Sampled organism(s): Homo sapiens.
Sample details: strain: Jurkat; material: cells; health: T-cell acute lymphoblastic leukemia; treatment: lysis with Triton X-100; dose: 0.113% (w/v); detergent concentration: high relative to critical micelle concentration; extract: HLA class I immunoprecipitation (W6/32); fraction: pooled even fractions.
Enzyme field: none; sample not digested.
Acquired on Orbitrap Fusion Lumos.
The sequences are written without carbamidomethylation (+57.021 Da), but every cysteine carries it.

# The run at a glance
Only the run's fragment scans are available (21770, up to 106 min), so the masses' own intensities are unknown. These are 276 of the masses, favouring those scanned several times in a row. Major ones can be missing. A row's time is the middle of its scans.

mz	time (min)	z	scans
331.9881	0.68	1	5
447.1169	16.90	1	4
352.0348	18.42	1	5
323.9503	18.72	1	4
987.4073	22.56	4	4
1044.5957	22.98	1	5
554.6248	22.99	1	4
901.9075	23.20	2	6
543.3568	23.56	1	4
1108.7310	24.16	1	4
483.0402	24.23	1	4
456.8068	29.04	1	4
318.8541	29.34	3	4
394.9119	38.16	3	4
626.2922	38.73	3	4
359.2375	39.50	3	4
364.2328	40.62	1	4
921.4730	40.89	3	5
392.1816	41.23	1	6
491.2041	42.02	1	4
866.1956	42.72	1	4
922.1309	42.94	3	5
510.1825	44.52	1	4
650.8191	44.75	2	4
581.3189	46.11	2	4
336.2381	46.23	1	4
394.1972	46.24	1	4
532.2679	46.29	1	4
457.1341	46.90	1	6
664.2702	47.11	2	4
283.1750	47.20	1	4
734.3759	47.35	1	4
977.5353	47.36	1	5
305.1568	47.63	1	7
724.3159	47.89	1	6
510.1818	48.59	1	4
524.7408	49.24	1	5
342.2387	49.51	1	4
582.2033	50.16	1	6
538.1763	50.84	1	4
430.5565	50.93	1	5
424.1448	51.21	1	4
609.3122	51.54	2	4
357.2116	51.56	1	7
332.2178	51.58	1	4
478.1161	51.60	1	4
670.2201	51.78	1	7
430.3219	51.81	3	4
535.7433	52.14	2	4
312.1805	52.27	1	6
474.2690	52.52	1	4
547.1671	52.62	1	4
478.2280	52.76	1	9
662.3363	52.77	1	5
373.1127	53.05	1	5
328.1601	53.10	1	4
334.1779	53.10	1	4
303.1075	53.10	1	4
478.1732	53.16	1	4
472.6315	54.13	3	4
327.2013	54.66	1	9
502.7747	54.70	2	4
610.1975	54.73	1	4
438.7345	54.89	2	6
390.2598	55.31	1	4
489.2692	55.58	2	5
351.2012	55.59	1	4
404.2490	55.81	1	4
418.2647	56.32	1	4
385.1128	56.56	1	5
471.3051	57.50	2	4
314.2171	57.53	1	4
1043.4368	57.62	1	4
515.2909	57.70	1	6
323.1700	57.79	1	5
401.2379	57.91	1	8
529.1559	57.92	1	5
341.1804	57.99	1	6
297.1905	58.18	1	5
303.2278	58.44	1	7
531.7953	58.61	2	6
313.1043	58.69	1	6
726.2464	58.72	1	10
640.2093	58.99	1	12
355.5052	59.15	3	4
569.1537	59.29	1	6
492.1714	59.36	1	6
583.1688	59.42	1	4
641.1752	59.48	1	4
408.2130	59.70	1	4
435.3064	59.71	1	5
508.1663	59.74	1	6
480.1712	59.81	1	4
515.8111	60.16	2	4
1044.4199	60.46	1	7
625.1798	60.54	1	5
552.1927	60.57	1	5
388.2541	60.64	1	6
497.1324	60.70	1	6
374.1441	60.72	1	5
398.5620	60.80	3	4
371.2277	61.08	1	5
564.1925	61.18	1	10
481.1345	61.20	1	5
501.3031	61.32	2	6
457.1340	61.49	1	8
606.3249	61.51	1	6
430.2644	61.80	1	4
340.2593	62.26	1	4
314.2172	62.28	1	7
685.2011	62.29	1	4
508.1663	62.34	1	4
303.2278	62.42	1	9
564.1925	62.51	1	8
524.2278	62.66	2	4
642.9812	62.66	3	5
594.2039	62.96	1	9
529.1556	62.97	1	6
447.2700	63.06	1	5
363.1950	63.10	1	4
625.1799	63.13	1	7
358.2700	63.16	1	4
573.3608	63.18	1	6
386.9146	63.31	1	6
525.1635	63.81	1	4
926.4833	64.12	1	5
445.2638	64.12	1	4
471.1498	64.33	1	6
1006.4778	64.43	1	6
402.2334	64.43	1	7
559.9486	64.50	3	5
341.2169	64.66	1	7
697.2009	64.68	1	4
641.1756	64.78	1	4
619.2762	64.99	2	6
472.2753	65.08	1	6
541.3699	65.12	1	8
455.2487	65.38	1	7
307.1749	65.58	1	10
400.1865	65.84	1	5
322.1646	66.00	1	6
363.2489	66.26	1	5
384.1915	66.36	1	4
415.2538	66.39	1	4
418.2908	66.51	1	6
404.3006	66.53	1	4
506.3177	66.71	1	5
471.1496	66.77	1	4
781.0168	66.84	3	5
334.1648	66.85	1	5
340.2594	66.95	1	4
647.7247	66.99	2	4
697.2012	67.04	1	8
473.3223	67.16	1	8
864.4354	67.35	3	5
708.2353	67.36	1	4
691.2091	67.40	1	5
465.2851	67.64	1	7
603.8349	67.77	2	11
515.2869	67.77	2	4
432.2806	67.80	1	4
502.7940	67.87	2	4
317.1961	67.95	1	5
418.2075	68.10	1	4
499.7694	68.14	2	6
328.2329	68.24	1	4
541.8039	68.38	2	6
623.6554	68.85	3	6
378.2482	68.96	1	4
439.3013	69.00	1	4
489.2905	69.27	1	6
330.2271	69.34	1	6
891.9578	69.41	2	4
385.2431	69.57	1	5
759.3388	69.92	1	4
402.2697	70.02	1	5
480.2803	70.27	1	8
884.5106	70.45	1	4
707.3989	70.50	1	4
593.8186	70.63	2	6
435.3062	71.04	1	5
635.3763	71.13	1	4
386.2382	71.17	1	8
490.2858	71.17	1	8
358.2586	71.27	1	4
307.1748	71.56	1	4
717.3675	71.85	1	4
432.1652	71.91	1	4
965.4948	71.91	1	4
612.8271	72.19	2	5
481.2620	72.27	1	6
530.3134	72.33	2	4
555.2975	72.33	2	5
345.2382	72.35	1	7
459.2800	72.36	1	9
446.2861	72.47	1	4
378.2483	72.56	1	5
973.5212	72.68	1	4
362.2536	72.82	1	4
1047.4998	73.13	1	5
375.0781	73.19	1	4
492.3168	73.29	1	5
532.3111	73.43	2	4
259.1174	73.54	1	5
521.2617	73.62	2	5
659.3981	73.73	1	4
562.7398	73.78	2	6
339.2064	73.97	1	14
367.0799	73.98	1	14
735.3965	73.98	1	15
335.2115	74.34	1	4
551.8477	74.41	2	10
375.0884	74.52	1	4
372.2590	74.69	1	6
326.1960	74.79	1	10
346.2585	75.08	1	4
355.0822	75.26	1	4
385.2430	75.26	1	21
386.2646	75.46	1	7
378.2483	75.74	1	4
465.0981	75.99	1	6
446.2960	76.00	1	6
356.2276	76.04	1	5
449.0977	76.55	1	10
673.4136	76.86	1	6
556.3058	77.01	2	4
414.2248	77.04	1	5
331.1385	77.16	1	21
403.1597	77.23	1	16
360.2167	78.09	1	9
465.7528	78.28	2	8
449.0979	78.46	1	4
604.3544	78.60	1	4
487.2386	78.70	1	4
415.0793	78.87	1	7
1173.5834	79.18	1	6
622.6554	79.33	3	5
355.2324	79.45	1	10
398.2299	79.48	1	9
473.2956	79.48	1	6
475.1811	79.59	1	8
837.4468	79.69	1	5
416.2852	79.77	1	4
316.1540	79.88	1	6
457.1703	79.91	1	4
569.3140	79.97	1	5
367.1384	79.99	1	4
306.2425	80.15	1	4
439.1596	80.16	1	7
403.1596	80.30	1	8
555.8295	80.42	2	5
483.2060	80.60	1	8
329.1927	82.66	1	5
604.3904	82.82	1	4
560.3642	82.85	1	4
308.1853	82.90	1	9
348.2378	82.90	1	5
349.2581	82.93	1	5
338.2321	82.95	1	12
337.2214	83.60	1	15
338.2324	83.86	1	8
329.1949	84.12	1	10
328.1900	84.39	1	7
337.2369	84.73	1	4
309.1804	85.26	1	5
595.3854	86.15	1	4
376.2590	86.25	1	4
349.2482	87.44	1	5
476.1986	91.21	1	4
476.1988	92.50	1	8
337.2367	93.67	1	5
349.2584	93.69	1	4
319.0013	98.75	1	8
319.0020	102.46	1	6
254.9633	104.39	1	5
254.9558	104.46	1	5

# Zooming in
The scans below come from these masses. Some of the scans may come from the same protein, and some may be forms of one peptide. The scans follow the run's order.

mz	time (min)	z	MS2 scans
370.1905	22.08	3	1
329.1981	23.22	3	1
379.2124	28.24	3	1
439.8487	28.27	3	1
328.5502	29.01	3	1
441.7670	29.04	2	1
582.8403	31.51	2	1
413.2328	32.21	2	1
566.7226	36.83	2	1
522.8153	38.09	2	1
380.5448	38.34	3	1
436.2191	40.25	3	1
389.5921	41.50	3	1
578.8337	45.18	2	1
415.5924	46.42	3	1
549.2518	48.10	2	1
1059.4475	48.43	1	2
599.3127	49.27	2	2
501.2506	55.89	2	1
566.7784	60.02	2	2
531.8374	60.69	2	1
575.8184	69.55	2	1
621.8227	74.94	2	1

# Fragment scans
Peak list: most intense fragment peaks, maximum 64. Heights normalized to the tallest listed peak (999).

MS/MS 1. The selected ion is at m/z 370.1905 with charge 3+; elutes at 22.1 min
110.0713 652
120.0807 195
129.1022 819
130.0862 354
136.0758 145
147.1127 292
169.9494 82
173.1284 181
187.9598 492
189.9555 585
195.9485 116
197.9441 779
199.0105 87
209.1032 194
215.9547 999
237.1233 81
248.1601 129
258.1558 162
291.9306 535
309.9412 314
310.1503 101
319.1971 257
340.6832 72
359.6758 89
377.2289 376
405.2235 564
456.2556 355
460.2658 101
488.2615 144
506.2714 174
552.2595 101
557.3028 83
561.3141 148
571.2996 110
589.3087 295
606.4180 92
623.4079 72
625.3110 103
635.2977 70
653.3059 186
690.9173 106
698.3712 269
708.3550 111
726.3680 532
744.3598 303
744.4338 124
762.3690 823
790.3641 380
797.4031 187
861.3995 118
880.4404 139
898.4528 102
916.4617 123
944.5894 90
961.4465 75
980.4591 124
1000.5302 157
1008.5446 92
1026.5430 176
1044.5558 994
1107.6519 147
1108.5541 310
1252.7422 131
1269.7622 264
Peak annotations:
- 762.3690: a6
- 129.1022: y1-H2O
- 110.0713: imm. H
- 405.2235: b3
- 726.3680: b6-CH4SO
- 790.3641: b6
- 377.2289: a3
- 456.2556: y4
- 130.0862: y1-NH3
- 1108.5541: p
- 589.3087: b5-CH4SO
- 147.1127: y1
- 319.1971: y3
- 120.0807: imm. F
- 797.4031: b7-CH4SO
- 653.3059: b5
- 258.1558: b2
- 488.2615: b4-CH4SO
- 248.1601: y2
- 861.3995: b7
- 625.3110: a5
- 898.4528: b8-CH4SO
- 552.2595: b4
- 310.1503: int. THA
- 557.3028: y5
- 635.2977: b5-H2O
Sequence: RTFM(ox)THATK - firm, 99%
Source protein: Cleavage and polyadenylation specificity factor subunit 3 (CPSF3, Q9UKF6)

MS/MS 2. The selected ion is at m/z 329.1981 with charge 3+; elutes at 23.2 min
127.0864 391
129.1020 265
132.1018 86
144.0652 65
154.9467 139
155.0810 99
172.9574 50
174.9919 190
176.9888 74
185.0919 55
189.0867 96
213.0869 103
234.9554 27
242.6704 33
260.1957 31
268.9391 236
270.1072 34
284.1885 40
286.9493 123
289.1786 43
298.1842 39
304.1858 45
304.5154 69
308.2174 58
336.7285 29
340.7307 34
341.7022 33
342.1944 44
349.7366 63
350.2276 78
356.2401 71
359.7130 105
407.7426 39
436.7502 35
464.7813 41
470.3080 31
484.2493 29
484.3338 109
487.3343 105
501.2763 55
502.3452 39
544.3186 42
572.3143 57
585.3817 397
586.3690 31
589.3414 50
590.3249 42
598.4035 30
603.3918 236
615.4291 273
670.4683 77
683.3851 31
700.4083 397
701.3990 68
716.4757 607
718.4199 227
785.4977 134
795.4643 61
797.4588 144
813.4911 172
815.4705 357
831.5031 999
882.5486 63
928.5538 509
Peak annotations:
- 831.5031: y7
- 716.4757: y6
- 928.5538: y8
- 127.0864: a2
- 615.4291: y5
- 813.4911: y7-H2O
- 484.3338: int. KRAK
- 487.3343: y4
- 213.0869: int. PD
- 155.0810: b2
- 132.1018: y1
- 350.2276: y6-NH3(2+)
- 356.2401: int. KRA
- 349.7366: y6-H2O(2+)
- 308.2174: y5(2+)
- 185.0919: int. PD-CO
- 501.2763: int. DTKR
- 464.7813: y8(2+)
- 407.7426: y7-NH3(2+)
- 270.1072: b3
- 470.3080: y4-NH3
- 260.1957: y2
- 598.4035: y5-NH3
Sequence: GPDTKRAKL - firm, 99%
Source protein: SUMO-activating enzyme subunit 1 (SAE1, Q9UBE0)

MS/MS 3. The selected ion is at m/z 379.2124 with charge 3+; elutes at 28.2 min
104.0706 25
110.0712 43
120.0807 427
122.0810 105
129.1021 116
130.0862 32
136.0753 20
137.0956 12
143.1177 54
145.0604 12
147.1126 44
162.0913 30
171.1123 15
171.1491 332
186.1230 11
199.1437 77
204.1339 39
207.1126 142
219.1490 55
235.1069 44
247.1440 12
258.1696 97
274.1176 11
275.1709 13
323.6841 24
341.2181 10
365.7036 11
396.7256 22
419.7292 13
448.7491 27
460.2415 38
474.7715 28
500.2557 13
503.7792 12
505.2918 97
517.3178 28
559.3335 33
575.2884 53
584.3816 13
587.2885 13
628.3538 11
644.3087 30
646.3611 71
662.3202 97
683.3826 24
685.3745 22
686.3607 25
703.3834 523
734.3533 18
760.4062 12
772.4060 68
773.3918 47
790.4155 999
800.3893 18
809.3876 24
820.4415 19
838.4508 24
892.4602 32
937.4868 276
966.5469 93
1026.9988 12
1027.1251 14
Peak annotations:
- 790.4155: b8
- 703.3834: y8
- 120.0807: imm. F
- 171.1491: a2
- 937.4868: y10
- 207.1126: int. FS-CO
- 129.1021: y1-H2O
- 199.1437: b2
- 646.3611: y7
- 772.4060: b8-H2O
- 219.1490: int. VF-CO
- 773.3918: b8-NH3
- 147.1126: y1
- 235.1069: int. FS
- 204.1339: y2
- 460.2415: y10-H2O(2+)
- 559.3335: y6
- 130.0862: y1-NH3
- 686.3607: y8-NH3
- 323.6841: y7(2+)
- 685.3745: y8-H2O
- 275.1709: y3
- 145.0604: int. SG
- 247.1440: int. VF
- 186.1230: y2-H2O
- 628.3538: y7-H2O
Sequence: VVFSGSGRAAGK - firm, 99%
Source protein: Ribonuclease P protein subunit p25-like protein (RPP25L, Q8N5L8)

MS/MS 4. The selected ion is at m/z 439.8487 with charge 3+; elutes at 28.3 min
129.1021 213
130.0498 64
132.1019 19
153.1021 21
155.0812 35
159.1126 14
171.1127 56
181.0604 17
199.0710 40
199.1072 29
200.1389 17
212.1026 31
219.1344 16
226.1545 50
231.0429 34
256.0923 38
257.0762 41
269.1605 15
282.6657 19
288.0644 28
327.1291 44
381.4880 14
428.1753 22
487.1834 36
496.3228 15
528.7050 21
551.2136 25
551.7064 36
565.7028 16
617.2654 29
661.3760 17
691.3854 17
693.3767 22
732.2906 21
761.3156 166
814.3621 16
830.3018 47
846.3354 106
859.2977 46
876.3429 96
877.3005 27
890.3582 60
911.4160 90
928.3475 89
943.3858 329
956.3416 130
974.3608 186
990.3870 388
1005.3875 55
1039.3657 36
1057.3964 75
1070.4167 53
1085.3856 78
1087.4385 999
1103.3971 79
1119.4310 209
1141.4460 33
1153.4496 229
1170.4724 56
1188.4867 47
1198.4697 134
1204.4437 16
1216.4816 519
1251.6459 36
Peak annotations: -
Sequence: no reliable match

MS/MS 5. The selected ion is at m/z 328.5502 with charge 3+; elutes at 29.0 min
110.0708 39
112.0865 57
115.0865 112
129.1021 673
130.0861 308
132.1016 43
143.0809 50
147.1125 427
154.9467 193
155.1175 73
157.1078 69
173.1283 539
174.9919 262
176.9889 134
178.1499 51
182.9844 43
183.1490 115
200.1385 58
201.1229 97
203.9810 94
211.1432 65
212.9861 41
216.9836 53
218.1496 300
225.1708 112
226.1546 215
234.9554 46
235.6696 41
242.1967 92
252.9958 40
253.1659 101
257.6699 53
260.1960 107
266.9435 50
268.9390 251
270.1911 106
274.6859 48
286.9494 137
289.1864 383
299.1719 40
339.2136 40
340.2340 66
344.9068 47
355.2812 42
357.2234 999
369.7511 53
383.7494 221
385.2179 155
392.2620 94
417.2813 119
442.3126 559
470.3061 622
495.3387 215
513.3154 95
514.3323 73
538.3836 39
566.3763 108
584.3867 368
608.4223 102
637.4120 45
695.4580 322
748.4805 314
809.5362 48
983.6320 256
Peak annotations:
- 357.2234: b3
- 129.1021: y1-H2O
- 470.3061: b4
- 442.3126: a4
- 173.1283: a2
- 147.1125: y1
- 289.1864: y3
- 695.4580: b6
- 748.4805: b7-H2O
- 130.0861: y1-NH3
- 218.1496: y2
- 983.6320: p
- 383.7494: b7(2+)
- 495.3387: int. RLPK
- 226.1546: int. PK
- 417.2813: y4
- 183.1490: int. LP-CO
- 115.0865: int. AA-CO
- 270.1911: int. IR
- 201.1229: b2
- 392.2620: y7(2+)
- 242.1967: int. IR-CO
- 514.3323: y5
- 211.1432: int. LP
- 200.1385: y2-H2O
- 112.0865: imm. R-NH3
- 257.6699: y5(2+)
- 143.0809: int. AA
- 339.2136: b3-H2O
Sequence: SIRLPKAAK - firm, 99%
Source protein: Metastasis-associated protein MTA2 (MTA2, O94776)

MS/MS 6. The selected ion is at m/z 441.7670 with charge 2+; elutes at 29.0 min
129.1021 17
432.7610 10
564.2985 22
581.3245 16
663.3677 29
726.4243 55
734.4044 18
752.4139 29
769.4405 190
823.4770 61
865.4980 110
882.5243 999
Peak annotations:
- 882.5243: p
- 726.4243: y7
- 663.3677: b6-NH3
- 564.2985: b5-NH3
- 734.4044: b7-NH3
- 581.3245: b5
- 432.7610: p-H2O(2+)
Sequence: RPNGRVAL - good, 90%
Source protein: Serine/threonine-protein phosphatase PGAM5, mitochondrial (PGAM5, Q96HS1)

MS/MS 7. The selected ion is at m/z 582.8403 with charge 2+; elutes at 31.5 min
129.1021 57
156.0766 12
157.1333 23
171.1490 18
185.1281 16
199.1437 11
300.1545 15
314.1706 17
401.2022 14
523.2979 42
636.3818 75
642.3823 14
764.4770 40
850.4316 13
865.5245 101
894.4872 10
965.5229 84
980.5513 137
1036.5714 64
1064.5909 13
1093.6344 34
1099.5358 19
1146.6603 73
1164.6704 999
Peak annotations:
- 1164.6704: p
- 980.5513: y8
- 865.5245: y7
- 636.3818: y5
- 129.1021: y1-H2O
- 523.2979: y4
- 764.4770: y6
- 1093.6344: y9
- 157.1333: a2
- 185.1281: b2
- 300.1545: b3
- 401.2022: b4
- 642.3823: b6
Sequence: ALDTKIGRYK - firm, 99%
Source protein: SWI/SNF-related matrix-associated actin-dependent regulator of chromatin subfamily A member 5 (SMARCA5, O60264)

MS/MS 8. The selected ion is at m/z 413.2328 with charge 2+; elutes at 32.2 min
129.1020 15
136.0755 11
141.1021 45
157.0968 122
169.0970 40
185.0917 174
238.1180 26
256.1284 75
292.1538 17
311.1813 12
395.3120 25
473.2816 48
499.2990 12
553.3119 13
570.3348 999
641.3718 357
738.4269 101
Peak annotations:
- 570.3348: y6
- 641.3718: y7
- 185.0917: b2
- 157.0968: a2
- 738.4269: y8
- 256.1284: b3
- 473.2816: y5
- 141.1021: int. PA-CO
- 169.0970: int. PA
- 238.1180: b3-H2O
- 553.3119: y6-NH3
- 311.1813: int. PGR
Sequence: SPAPGRLGA - tentative, 60% / SPAPQGRL - speculative, 35%
Source protein: Death-inducer obliterator 1 (DIDO1, Q9BTC0), if the peptide is right

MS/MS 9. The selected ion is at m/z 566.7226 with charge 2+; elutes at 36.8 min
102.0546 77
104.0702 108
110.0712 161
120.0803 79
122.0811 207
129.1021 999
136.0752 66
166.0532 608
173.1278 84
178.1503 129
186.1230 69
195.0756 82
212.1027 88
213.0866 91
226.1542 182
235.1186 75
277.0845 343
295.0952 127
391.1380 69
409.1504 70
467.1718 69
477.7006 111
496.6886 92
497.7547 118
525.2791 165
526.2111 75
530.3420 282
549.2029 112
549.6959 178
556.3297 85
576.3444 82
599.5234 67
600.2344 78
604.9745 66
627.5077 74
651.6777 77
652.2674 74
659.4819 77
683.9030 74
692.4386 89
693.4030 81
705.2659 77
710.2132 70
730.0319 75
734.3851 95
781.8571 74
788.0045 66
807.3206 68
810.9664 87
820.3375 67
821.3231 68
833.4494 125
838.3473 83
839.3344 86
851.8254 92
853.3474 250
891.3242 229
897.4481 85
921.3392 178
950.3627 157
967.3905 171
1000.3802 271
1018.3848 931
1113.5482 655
Peak annotations:
- 1018.3848: y8
- 166.0532: y1
- 277.0845: y2-H2O
- 1000.3802: y8-H2O
- 921.3392: y7
- 967.3905: b8
- 110.0712: imm. H
- 950.3627: b8-NH3
- 295.0952: y2
- 212.1027: b2
- 838.3473: b7
- 195.0756: b2-NH3
- 705.2659: y5
- 102.0546: imm. E
- 652.2674: b6
- 821.3231: b7-NH3
- 820.3375: b7-H2O
Sequence: NPDTHSWEM(ox) - firm, 99%
Source protein: Ubiquitin-associated protein 2-like (UBAP2L, Q14157)

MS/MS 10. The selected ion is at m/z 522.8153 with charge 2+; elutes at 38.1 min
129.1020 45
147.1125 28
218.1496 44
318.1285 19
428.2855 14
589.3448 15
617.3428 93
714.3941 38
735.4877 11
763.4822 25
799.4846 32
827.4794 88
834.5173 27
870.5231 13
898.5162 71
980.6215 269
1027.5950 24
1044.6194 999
Peak annotations:
- 1044.6194: p
- 617.3428: b5
- 827.4794: b7
- 898.5162: b8
- 129.1020: y1-H2O
- 218.1496: y2
- 714.3941: b6
- 799.4846: a7
- 147.1125: y1
- 834.5173: b8-CH4SO
- 763.4822: b7-CH4SO
- 589.3448: a5
- 428.2855: y4
- 870.5231: a8
Sequence: RLM(ox)SLPIAK - firm, 99%
Source protein: Bombesin receptor-activated protein C6orf89 (C6orf89, Q6UWU4)

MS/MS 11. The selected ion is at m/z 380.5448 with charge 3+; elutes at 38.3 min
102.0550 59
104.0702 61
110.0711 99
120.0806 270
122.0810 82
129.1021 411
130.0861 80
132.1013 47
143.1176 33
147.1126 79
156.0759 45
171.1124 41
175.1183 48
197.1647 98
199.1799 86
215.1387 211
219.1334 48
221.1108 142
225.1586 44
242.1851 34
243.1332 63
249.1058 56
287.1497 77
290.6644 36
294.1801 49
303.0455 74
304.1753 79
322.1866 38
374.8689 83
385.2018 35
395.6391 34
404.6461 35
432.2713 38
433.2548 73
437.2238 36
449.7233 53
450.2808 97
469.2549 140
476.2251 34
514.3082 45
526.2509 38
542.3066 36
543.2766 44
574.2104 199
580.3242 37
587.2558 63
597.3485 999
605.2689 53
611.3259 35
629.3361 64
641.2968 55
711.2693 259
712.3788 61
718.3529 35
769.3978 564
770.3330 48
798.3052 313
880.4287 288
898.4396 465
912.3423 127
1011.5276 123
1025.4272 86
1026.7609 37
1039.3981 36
Peak annotations:
- 597.3485: y4
- 769.3978: y6
- 898.4396: y7
- 129.1021: y1-H2O
- 880.4287: y7-H2O
- 120.0806: imm. F
- 215.1387: int. LE-CO
- 1011.5276: y8
- 450.2808: y3
- 374.8689: p-NH3(3+)
- 130.0861: y1-NH3
- 304.1753: int. FR
- 147.1126: y1
- 433.2548: y3-NH3
- 243.1332: int. LE
- 712.3788: y5
- 102.0550: imm. E
- 449.7233: y7(2+)
- 294.1801: y2
- 543.2766: b5
- 225.1586: b2-NH3
- 432.2713: y3-H2O
- 526.2509: b5-NH3
- 580.3242: y4-NH3
- 290.6644: y4-NH3(2+)
- 385.2018: y6(2+)
- 242.1851: b2
- 476.2251: int. GDFR
Sequence: KLEGDFRFK - firm, 99%
Source protein: Lysosomal cobalamin transporter ABCD4 (ABCD4, O14678)

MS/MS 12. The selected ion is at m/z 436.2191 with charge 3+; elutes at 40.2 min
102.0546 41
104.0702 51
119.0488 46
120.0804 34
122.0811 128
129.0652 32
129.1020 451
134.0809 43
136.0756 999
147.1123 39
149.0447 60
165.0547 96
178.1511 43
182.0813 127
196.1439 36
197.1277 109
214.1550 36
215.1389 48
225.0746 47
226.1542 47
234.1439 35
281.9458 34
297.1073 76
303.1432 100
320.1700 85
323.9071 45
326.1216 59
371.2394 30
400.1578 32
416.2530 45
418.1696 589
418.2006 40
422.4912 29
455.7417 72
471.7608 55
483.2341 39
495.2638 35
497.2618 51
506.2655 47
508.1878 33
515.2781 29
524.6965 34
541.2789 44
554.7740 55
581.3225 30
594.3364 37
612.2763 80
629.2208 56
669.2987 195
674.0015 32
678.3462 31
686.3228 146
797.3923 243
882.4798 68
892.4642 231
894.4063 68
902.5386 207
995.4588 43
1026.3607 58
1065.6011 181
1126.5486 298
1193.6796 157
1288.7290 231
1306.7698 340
Peak annotations:
- 136.0756: imm. Y
- 1126.5486: y9-NH3
- 797.3923: b6
- 892.4642: b7-H2O
- 669.2987: b5
- 182.0813: y1
- 303.1432: b2-NH3
- 320.1700: b2
- 612.2763: b4
- 455.7417: b7(2+)
- 554.7740: b9-NH3(2+)
- 497.2618: b8-H2O(2+)
- 506.2655: b8(2+)
- 102.0546: imm. E
- 483.2341: b3
- 678.3462: y6-NH3
Sequence: YRYEGKITNY - firm, 99%
Source protein: V(D)J recombination-activating protein 1 (RAG1, P15918)

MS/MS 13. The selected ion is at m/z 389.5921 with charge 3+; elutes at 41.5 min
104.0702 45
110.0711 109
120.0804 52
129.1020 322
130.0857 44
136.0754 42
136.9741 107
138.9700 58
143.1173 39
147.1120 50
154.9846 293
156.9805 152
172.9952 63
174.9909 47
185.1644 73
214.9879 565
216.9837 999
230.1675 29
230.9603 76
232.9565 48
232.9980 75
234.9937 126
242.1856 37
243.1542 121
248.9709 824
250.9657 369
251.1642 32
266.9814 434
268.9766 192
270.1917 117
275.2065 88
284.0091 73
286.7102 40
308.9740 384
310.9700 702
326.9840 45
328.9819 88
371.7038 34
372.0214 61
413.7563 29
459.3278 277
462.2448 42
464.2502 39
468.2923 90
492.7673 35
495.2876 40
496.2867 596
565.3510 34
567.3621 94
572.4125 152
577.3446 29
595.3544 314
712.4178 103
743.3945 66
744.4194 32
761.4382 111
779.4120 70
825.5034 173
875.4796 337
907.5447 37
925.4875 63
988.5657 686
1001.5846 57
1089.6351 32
Peak annotations:
- 496.2867: b4
- 129.1020: y1-H2O
- 595.3544: b5
- 459.3278: y4
- 572.4125: y5
- 270.1917: b2
- 567.3621: a5
- 468.2923: a4
- 275.2065: y2
- 147.1120: y1
- 130.0857: y1-NH3
- 286.7102: y5(2+)
- 230.1675: y4(2+)
- 577.3446: b5-H2O
Sequence: RLPEVIALKK - firm, 99%
Source protein: Serine palmitoyltransferase 2 (SPTLC2, O15270)

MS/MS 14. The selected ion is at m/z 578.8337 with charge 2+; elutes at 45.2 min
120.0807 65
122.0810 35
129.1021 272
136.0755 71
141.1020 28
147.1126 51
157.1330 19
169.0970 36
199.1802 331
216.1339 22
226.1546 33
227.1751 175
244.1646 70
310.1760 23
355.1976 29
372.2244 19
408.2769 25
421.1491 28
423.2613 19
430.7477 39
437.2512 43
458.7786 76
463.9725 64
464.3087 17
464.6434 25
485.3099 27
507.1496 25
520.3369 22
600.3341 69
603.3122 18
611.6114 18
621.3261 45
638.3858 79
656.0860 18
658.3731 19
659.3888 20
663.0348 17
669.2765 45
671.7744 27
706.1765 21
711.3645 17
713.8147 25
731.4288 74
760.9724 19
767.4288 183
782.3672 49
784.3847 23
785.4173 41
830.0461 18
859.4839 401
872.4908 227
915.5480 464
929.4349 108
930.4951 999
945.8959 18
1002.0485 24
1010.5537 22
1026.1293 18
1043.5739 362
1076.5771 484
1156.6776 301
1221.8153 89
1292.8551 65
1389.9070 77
Peak annotations:
- 930.4951: y7
- 1043.5739: y8
- 199.1802: a2
- 129.1021: y1-H2O
- 767.4288: y6
- 227.1751: b2
- 638.3858: y5
- 136.0755: imm. Y
- 147.1126: y1
- 310.1760: y2
- 1010.5537: b8
- 372.2244: b3-H2O
- 423.2613: y3
Sequence: LLYESKLYK - firm, 99%
Source protein: Casein kinase I isoform alpha (CSNK1A1, P48729)

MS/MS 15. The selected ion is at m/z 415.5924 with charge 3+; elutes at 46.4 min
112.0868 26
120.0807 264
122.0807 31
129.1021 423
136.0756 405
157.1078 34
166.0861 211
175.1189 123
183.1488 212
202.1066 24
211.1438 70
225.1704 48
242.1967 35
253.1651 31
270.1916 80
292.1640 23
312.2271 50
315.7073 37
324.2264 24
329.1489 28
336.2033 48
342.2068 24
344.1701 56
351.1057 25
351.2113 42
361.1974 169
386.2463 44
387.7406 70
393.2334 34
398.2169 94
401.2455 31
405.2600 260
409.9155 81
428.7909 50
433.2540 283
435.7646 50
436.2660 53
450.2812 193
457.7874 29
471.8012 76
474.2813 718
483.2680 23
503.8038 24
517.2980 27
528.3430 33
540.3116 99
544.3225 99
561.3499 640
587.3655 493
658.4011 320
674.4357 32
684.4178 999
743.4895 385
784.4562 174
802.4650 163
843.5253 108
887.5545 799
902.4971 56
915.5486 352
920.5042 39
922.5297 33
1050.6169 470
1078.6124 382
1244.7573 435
Peak annotations:
- 684.4178: y5
- 474.2813: y3
- 561.3499: b4
- 587.3655: y4
- 1244.7573: p
- 136.0756: imm. Y
- 658.4011: b5
- 433.2540: b3
- 405.2600: a3
- 183.1488: int. PI-CO
- 361.1974: y2
- 175.1189: y1
- 544.3225: b4-NH3
- 409.9155: p-NH3(3+)
- 270.1916: b2
- 211.1438: int. PI
- 344.1701: y2-NH3
- 386.2463: b6(2+)
- 242.1967: a2
- 157.1078: y1-H2O
- 253.1651: b2-NH3
- 112.0868: imm. R-NH3
- 324.2264: int. PIL
- 292.1640: int. YK
Sequence: RLYKPILWR - firm, 99%
Source protein: Condensin-2 complex subunit G2 (NCAPG2, Q86XI2)

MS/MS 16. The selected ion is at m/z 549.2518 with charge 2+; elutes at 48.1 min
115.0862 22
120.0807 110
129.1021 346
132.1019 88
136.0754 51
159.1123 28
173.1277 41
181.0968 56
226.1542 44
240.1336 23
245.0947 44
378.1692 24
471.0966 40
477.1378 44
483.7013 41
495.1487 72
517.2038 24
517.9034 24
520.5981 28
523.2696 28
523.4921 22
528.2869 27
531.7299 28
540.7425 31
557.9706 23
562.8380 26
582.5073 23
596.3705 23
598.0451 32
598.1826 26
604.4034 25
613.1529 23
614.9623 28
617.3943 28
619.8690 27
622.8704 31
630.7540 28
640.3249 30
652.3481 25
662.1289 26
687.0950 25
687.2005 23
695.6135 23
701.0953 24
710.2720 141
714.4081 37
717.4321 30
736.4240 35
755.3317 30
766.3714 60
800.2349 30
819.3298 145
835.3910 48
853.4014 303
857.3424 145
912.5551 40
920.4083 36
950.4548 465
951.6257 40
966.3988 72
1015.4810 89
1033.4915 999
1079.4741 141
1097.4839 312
Peak annotations:
- 950.4548: y8
- 1097.4839: p
- 853.4014: y7
- 819.3298: b7
- 120.0807: imm. F
- 132.1019: y1
- 966.3988: b8
- 766.3714: y6
- 181.0968: b2-CH4SO
- 835.3910: y7-H2O
- 245.0947: b2
- 483.7013: b8(2+)
- 755.3317: b7-CH4SO
Sequence: M(ox)PSSREDFL - firm, 98%
Source protein: Zinc finger protein 217 (ZNF217, O75362)

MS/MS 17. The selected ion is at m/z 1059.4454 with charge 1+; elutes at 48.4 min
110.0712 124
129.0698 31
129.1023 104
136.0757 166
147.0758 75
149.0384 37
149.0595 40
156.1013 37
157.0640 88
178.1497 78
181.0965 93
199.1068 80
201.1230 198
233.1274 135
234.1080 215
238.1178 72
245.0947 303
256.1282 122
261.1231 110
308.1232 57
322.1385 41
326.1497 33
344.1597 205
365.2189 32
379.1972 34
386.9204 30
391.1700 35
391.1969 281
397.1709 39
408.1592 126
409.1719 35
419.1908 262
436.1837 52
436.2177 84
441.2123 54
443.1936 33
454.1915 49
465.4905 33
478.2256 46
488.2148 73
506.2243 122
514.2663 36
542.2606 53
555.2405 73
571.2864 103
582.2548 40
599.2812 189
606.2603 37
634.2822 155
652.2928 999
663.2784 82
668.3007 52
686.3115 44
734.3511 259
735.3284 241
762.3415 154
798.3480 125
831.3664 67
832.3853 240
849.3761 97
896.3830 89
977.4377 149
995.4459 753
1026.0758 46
Peak annotations:
- 652.2928: y6
- 995.4459: p-CH4SO
- 419.1908: int. PTGY
- 735.3284: y7-CH4SO
- 832.3853: y8-CH4SO
- 234.1080: y2
- 344.1597: b3-CH4SO
- 599.2812: b6-CH4SO
- 136.0757: imm. Y
- 634.2822: y6-H2O
- 762.3415: b7-CH4SO
- 233.1274: a2
- 408.1592: b3
- 506.2243: int. PTGYS
- 256.1282: int. PTG
- 261.1231: b2
- 849.3761: b8-CH4SO
- 896.3830: y8
- 663.2784: b6
- 147.0758: y1
- 555.2405: y5
- 238.1178: int. PTG-H2O
- 308.1232: int. GYS
- 441.2123: b4-CH4SO
- 542.2606: b5-CH4SO
- 436.1837: y4-H2O
- 454.1915: y4
- 322.1385: int. TGY
- 397.1709: y3
- 606.2603: b5
- 409.1719: int. TGYS
- 443.1936: int. PM(ox)PT
Sequence: YPM(ox)PTGYSQ - firm, 99%
Source protein: Probable ATP-dependent RNA helicase DDX5 (DDX5, P17844)

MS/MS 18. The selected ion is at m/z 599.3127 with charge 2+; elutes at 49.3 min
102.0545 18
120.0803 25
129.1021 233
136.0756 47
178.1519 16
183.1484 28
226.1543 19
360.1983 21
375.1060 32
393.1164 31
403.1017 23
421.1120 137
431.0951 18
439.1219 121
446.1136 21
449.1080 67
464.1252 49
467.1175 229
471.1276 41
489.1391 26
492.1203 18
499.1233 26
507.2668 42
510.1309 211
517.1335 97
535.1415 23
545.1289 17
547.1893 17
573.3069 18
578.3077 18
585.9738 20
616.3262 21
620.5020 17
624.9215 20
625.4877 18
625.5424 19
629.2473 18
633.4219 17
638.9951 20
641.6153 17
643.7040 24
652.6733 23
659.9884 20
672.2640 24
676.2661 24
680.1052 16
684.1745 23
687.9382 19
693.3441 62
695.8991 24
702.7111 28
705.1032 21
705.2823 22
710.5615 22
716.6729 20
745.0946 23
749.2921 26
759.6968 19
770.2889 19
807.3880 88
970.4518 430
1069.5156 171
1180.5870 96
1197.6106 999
Peak annotations:
- 1197.6106: p
- 970.4518: y7
- 1069.5156: y8
- 807.3880: y6
- 693.3441: y5
- 136.0756: imm. Y
- 507.2668: y4
- 120.0803: imm. F
- 360.1983: y3
Sequence: KVYNWFANR - firm, 99%
Source protein: Homeobox-containing protein 1 (HMBOX1, Q6NT76)

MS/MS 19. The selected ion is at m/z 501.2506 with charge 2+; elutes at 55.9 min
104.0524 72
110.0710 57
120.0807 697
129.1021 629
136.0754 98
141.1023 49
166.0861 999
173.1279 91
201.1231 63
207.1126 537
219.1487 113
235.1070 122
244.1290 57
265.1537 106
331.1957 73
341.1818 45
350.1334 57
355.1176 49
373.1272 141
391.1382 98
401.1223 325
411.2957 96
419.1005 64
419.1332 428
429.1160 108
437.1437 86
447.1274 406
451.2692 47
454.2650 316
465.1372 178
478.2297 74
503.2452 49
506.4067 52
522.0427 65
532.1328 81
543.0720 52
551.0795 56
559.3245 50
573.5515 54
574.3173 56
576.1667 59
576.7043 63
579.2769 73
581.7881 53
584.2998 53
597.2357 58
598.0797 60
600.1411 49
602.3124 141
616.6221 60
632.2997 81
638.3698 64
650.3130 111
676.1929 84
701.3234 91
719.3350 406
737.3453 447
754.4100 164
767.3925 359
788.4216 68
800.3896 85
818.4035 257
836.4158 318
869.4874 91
Peak annotations:
- 166.0861: y1
- 120.0807: imm. F
- 207.1126: a2
- 737.3453: b7
- 719.3350: b7-H2O
- 767.3925: y7
- 836.4158: b8
- 818.4035: b8-H2O
- 235.1070: b2
- 650.3130: b6
- 265.1537: y2
- 632.2997: b6-H2O
- 478.2297: b4
- 579.2769: b5
- 350.1334: b3
- 244.1290: int. DK
Sequence: SFDKTASVF - firm, 99%
Source protein: THO complex subunit 3 (THOC3, Q96J01)

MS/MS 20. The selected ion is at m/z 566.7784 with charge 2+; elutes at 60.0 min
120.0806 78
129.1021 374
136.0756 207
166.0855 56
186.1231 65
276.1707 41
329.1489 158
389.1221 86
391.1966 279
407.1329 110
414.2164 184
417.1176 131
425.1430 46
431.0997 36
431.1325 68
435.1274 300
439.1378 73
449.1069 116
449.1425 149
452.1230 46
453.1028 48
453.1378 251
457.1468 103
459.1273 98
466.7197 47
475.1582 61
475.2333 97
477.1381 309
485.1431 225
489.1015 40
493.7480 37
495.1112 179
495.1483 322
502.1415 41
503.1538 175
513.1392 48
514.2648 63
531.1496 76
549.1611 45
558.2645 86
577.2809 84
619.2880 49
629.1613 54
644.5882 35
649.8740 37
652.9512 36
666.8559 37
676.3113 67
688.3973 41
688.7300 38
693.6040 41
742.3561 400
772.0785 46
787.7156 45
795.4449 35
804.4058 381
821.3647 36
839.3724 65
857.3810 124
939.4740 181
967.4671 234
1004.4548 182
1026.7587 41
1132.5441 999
Peak annotations:
- 1132.5441: p
- 742.3561: y6
- 804.4058: b7
- 391.1966: b3
- 967.4671: b8
- 136.0756: imm. Y
- 414.2164: int. PMGK
- 1004.4548: y8
- 939.4740: a8
- 329.1489: y2
- 857.3810: y7
- 475.2333: b8-H2O(2+)
- 558.2645: p-NH3(2+)
- 577.2809: int. PMGKY
- 120.0806: imm. F
- 676.3113: b6
- 839.3724: y7-H2O
- 514.2648: y4
- 166.0855: y1
- 619.2880: b5
- 276.1707: b2
Sequence: KFDPMGKYF - firm, 99%
Source protein: THO complex subunit 3 (THOC3, Q96J01)

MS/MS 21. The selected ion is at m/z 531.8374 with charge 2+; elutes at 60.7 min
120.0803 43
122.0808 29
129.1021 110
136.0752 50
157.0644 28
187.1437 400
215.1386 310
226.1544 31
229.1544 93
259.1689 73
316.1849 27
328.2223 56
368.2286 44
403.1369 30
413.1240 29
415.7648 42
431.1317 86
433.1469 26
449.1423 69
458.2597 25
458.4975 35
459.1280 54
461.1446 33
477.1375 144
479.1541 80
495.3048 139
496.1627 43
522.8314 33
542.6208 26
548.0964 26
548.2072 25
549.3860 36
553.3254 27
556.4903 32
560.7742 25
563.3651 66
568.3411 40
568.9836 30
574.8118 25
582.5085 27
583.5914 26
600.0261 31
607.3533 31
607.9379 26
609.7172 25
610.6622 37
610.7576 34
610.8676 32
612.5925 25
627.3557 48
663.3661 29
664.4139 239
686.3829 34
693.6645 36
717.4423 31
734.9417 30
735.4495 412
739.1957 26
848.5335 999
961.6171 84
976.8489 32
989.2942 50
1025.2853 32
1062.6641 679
Peak annotations:
- 848.5335: b8
- 1062.6641: p
- 735.4495: y7
- 187.1437: a2
- 215.1386: b2
- 664.4139: y6
- 961.6171: y9
- 328.2223: b3
- 368.2286: y7(2+)
- 415.7648: b8-H2O(2+)
- 522.8314: p-H2O(2+)
Sequence: TLIAVRPPVP - firm, 99%
Source protein: Metastasis-associated protein MTA2 (MTA2, O94776)

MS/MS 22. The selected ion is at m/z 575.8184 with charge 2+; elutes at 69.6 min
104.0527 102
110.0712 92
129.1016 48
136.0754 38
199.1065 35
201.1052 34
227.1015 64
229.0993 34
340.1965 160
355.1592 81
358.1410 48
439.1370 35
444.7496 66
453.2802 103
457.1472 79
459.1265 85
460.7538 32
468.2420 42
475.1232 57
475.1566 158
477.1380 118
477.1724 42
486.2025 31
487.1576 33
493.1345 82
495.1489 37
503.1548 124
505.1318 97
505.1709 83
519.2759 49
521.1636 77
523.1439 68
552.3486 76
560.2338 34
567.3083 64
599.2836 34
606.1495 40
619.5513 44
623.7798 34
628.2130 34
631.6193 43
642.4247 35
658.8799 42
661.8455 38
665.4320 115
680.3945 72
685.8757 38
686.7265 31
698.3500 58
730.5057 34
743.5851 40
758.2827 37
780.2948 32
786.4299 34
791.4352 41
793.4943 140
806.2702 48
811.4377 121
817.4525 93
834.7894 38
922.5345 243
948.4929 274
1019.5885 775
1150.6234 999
Peak annotations:
- 1150.6234: p
- 1019.5885: y9
- 948.4929: b8
- 922.5345: y8
- 340.1965: y3
- 793.4943: y7
- 811.4377: b7
- 665.4320: y6
- 453.2802: y4
- 104.0527: imm. M
- 110.0712: imm. H
- 355.1592: int. PEQ
- 552.3486: y5
- 680.3945: int. PEQIVI
- 567.3083: p-NH3(2+)
- 227.1015: int. PE
- 698.3500: b6
- 358.1410: b3
- 468.2420: int. PEQI
- 199.1065: int. PE-CO
- 599.2836: b5
- 201.1052: a2
- 229.0993: b2
- 486.2025: b4
Sequence: MPEQIVIHAL - firm, 99%
Source protein: Cohesin subunit SA-2 (STAG2, Q8N3U4)

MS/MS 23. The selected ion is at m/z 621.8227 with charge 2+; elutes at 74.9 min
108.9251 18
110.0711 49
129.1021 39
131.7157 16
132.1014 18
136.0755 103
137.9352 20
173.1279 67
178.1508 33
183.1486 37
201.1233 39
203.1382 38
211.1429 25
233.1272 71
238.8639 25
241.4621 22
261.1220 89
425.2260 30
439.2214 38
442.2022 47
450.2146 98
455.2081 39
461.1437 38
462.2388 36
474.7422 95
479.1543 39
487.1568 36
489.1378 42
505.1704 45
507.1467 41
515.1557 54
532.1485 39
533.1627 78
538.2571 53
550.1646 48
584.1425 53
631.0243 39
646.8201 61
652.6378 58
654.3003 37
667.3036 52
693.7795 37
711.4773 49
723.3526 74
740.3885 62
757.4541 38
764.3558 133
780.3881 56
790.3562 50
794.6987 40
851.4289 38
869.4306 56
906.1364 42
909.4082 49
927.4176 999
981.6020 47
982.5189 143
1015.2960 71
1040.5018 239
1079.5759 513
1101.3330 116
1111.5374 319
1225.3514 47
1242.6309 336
Peak annotations:
- 927.4176: b8
- 1079.5759: y10
- 1242.6309: p
- 1111.5374: b10
- 1040.5018: b9
- 982.5189: y9
- 136.0755: imm. Y
- 261.1220: b2
- 233.1272: a2
- 740.3885: y7
- 869.4306: y8
- 790.3562: b7
- 110.0711: imm. H
- 909.4082: b8-H2O
- 455.2081: b8-H2O(2+)
- 203.1382: y2
- 851.4289: y8-H2O
- 183.1486: int. PL-CO
- 211.1429: int. PL
- 132.1014: y1
Sequence: YPLEDATHIAL - firm, 99%
Source protein: Ganglioside-induced differentiation-associated protein 2 (GDAP2, Q9NXN4)

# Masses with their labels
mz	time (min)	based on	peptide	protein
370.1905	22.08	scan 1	RTFM(ox)THATK	CPSF3
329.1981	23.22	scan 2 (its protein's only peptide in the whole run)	GPDTKRAKL	SAE1 (rests on one peptide)
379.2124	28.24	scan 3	VVFSGSGRAAGK	RPP25L
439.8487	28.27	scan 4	not assigned	-
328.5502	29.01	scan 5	SIRLPKAAK	MTA2
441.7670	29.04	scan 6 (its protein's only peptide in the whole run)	RPNGRVAL	PGAM5 (rests on one peptide)
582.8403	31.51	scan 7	ALDTKIGRYK	SMARCA5
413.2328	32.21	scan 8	SPAPGRLGA (uncertain)	DIDO1, if the peptide is right
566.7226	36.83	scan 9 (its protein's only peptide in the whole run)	NPDTHSWEM(ox)	UBAP2L (rests on one peptide)
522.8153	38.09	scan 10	RLM(ox)SLPIAK	C6orf89
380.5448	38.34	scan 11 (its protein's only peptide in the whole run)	KLEGDFRFK	ABCD4 (rests on one peptide)
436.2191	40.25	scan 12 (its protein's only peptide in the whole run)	YRYEGKITNY	RAG1 (rests on one peptide)
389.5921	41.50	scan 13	RLPEVIALKK	SPTLC2
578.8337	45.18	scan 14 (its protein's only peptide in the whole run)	LLYESKLYK	CSNK1A1 (rests on one peptide)
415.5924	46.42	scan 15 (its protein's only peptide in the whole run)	RLYKPILWR	NCAPG2 (rests on one peptide)
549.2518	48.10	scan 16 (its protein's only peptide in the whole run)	M(ox)PSSREDFL	ZNF217 (rests on one peptide)
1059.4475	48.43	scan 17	YPM(ox)PTGYSQ	DDX5
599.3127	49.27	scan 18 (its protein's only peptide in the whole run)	KVYNWFANR	HMBOX1 (rests on one peptide)
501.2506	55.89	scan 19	SFDKTASVF	THOC3
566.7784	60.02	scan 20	KFDPMGKYF	THOC3
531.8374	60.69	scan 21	TLIAVRPPVP	MTA2
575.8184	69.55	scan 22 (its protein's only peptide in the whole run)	MPEQIVIHAL	STAG2 (rests on one peptide)
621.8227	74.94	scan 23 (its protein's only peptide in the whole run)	YPLEDATHIAL	GDAP2 (rests on one peptide)

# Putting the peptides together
- Scans 5 and 21: 2 peptides of Metastasis-associated protein MTA2 (MTA2, O94776). These scans cover residues 496-504 and 641-650 of its 668 residues.
- Scans 19 and 20: 2 peptides of THO complex subunit 3 (THOC3, Q96J01). These scans cover residues 74-82 and 231-239 of its 351 residues.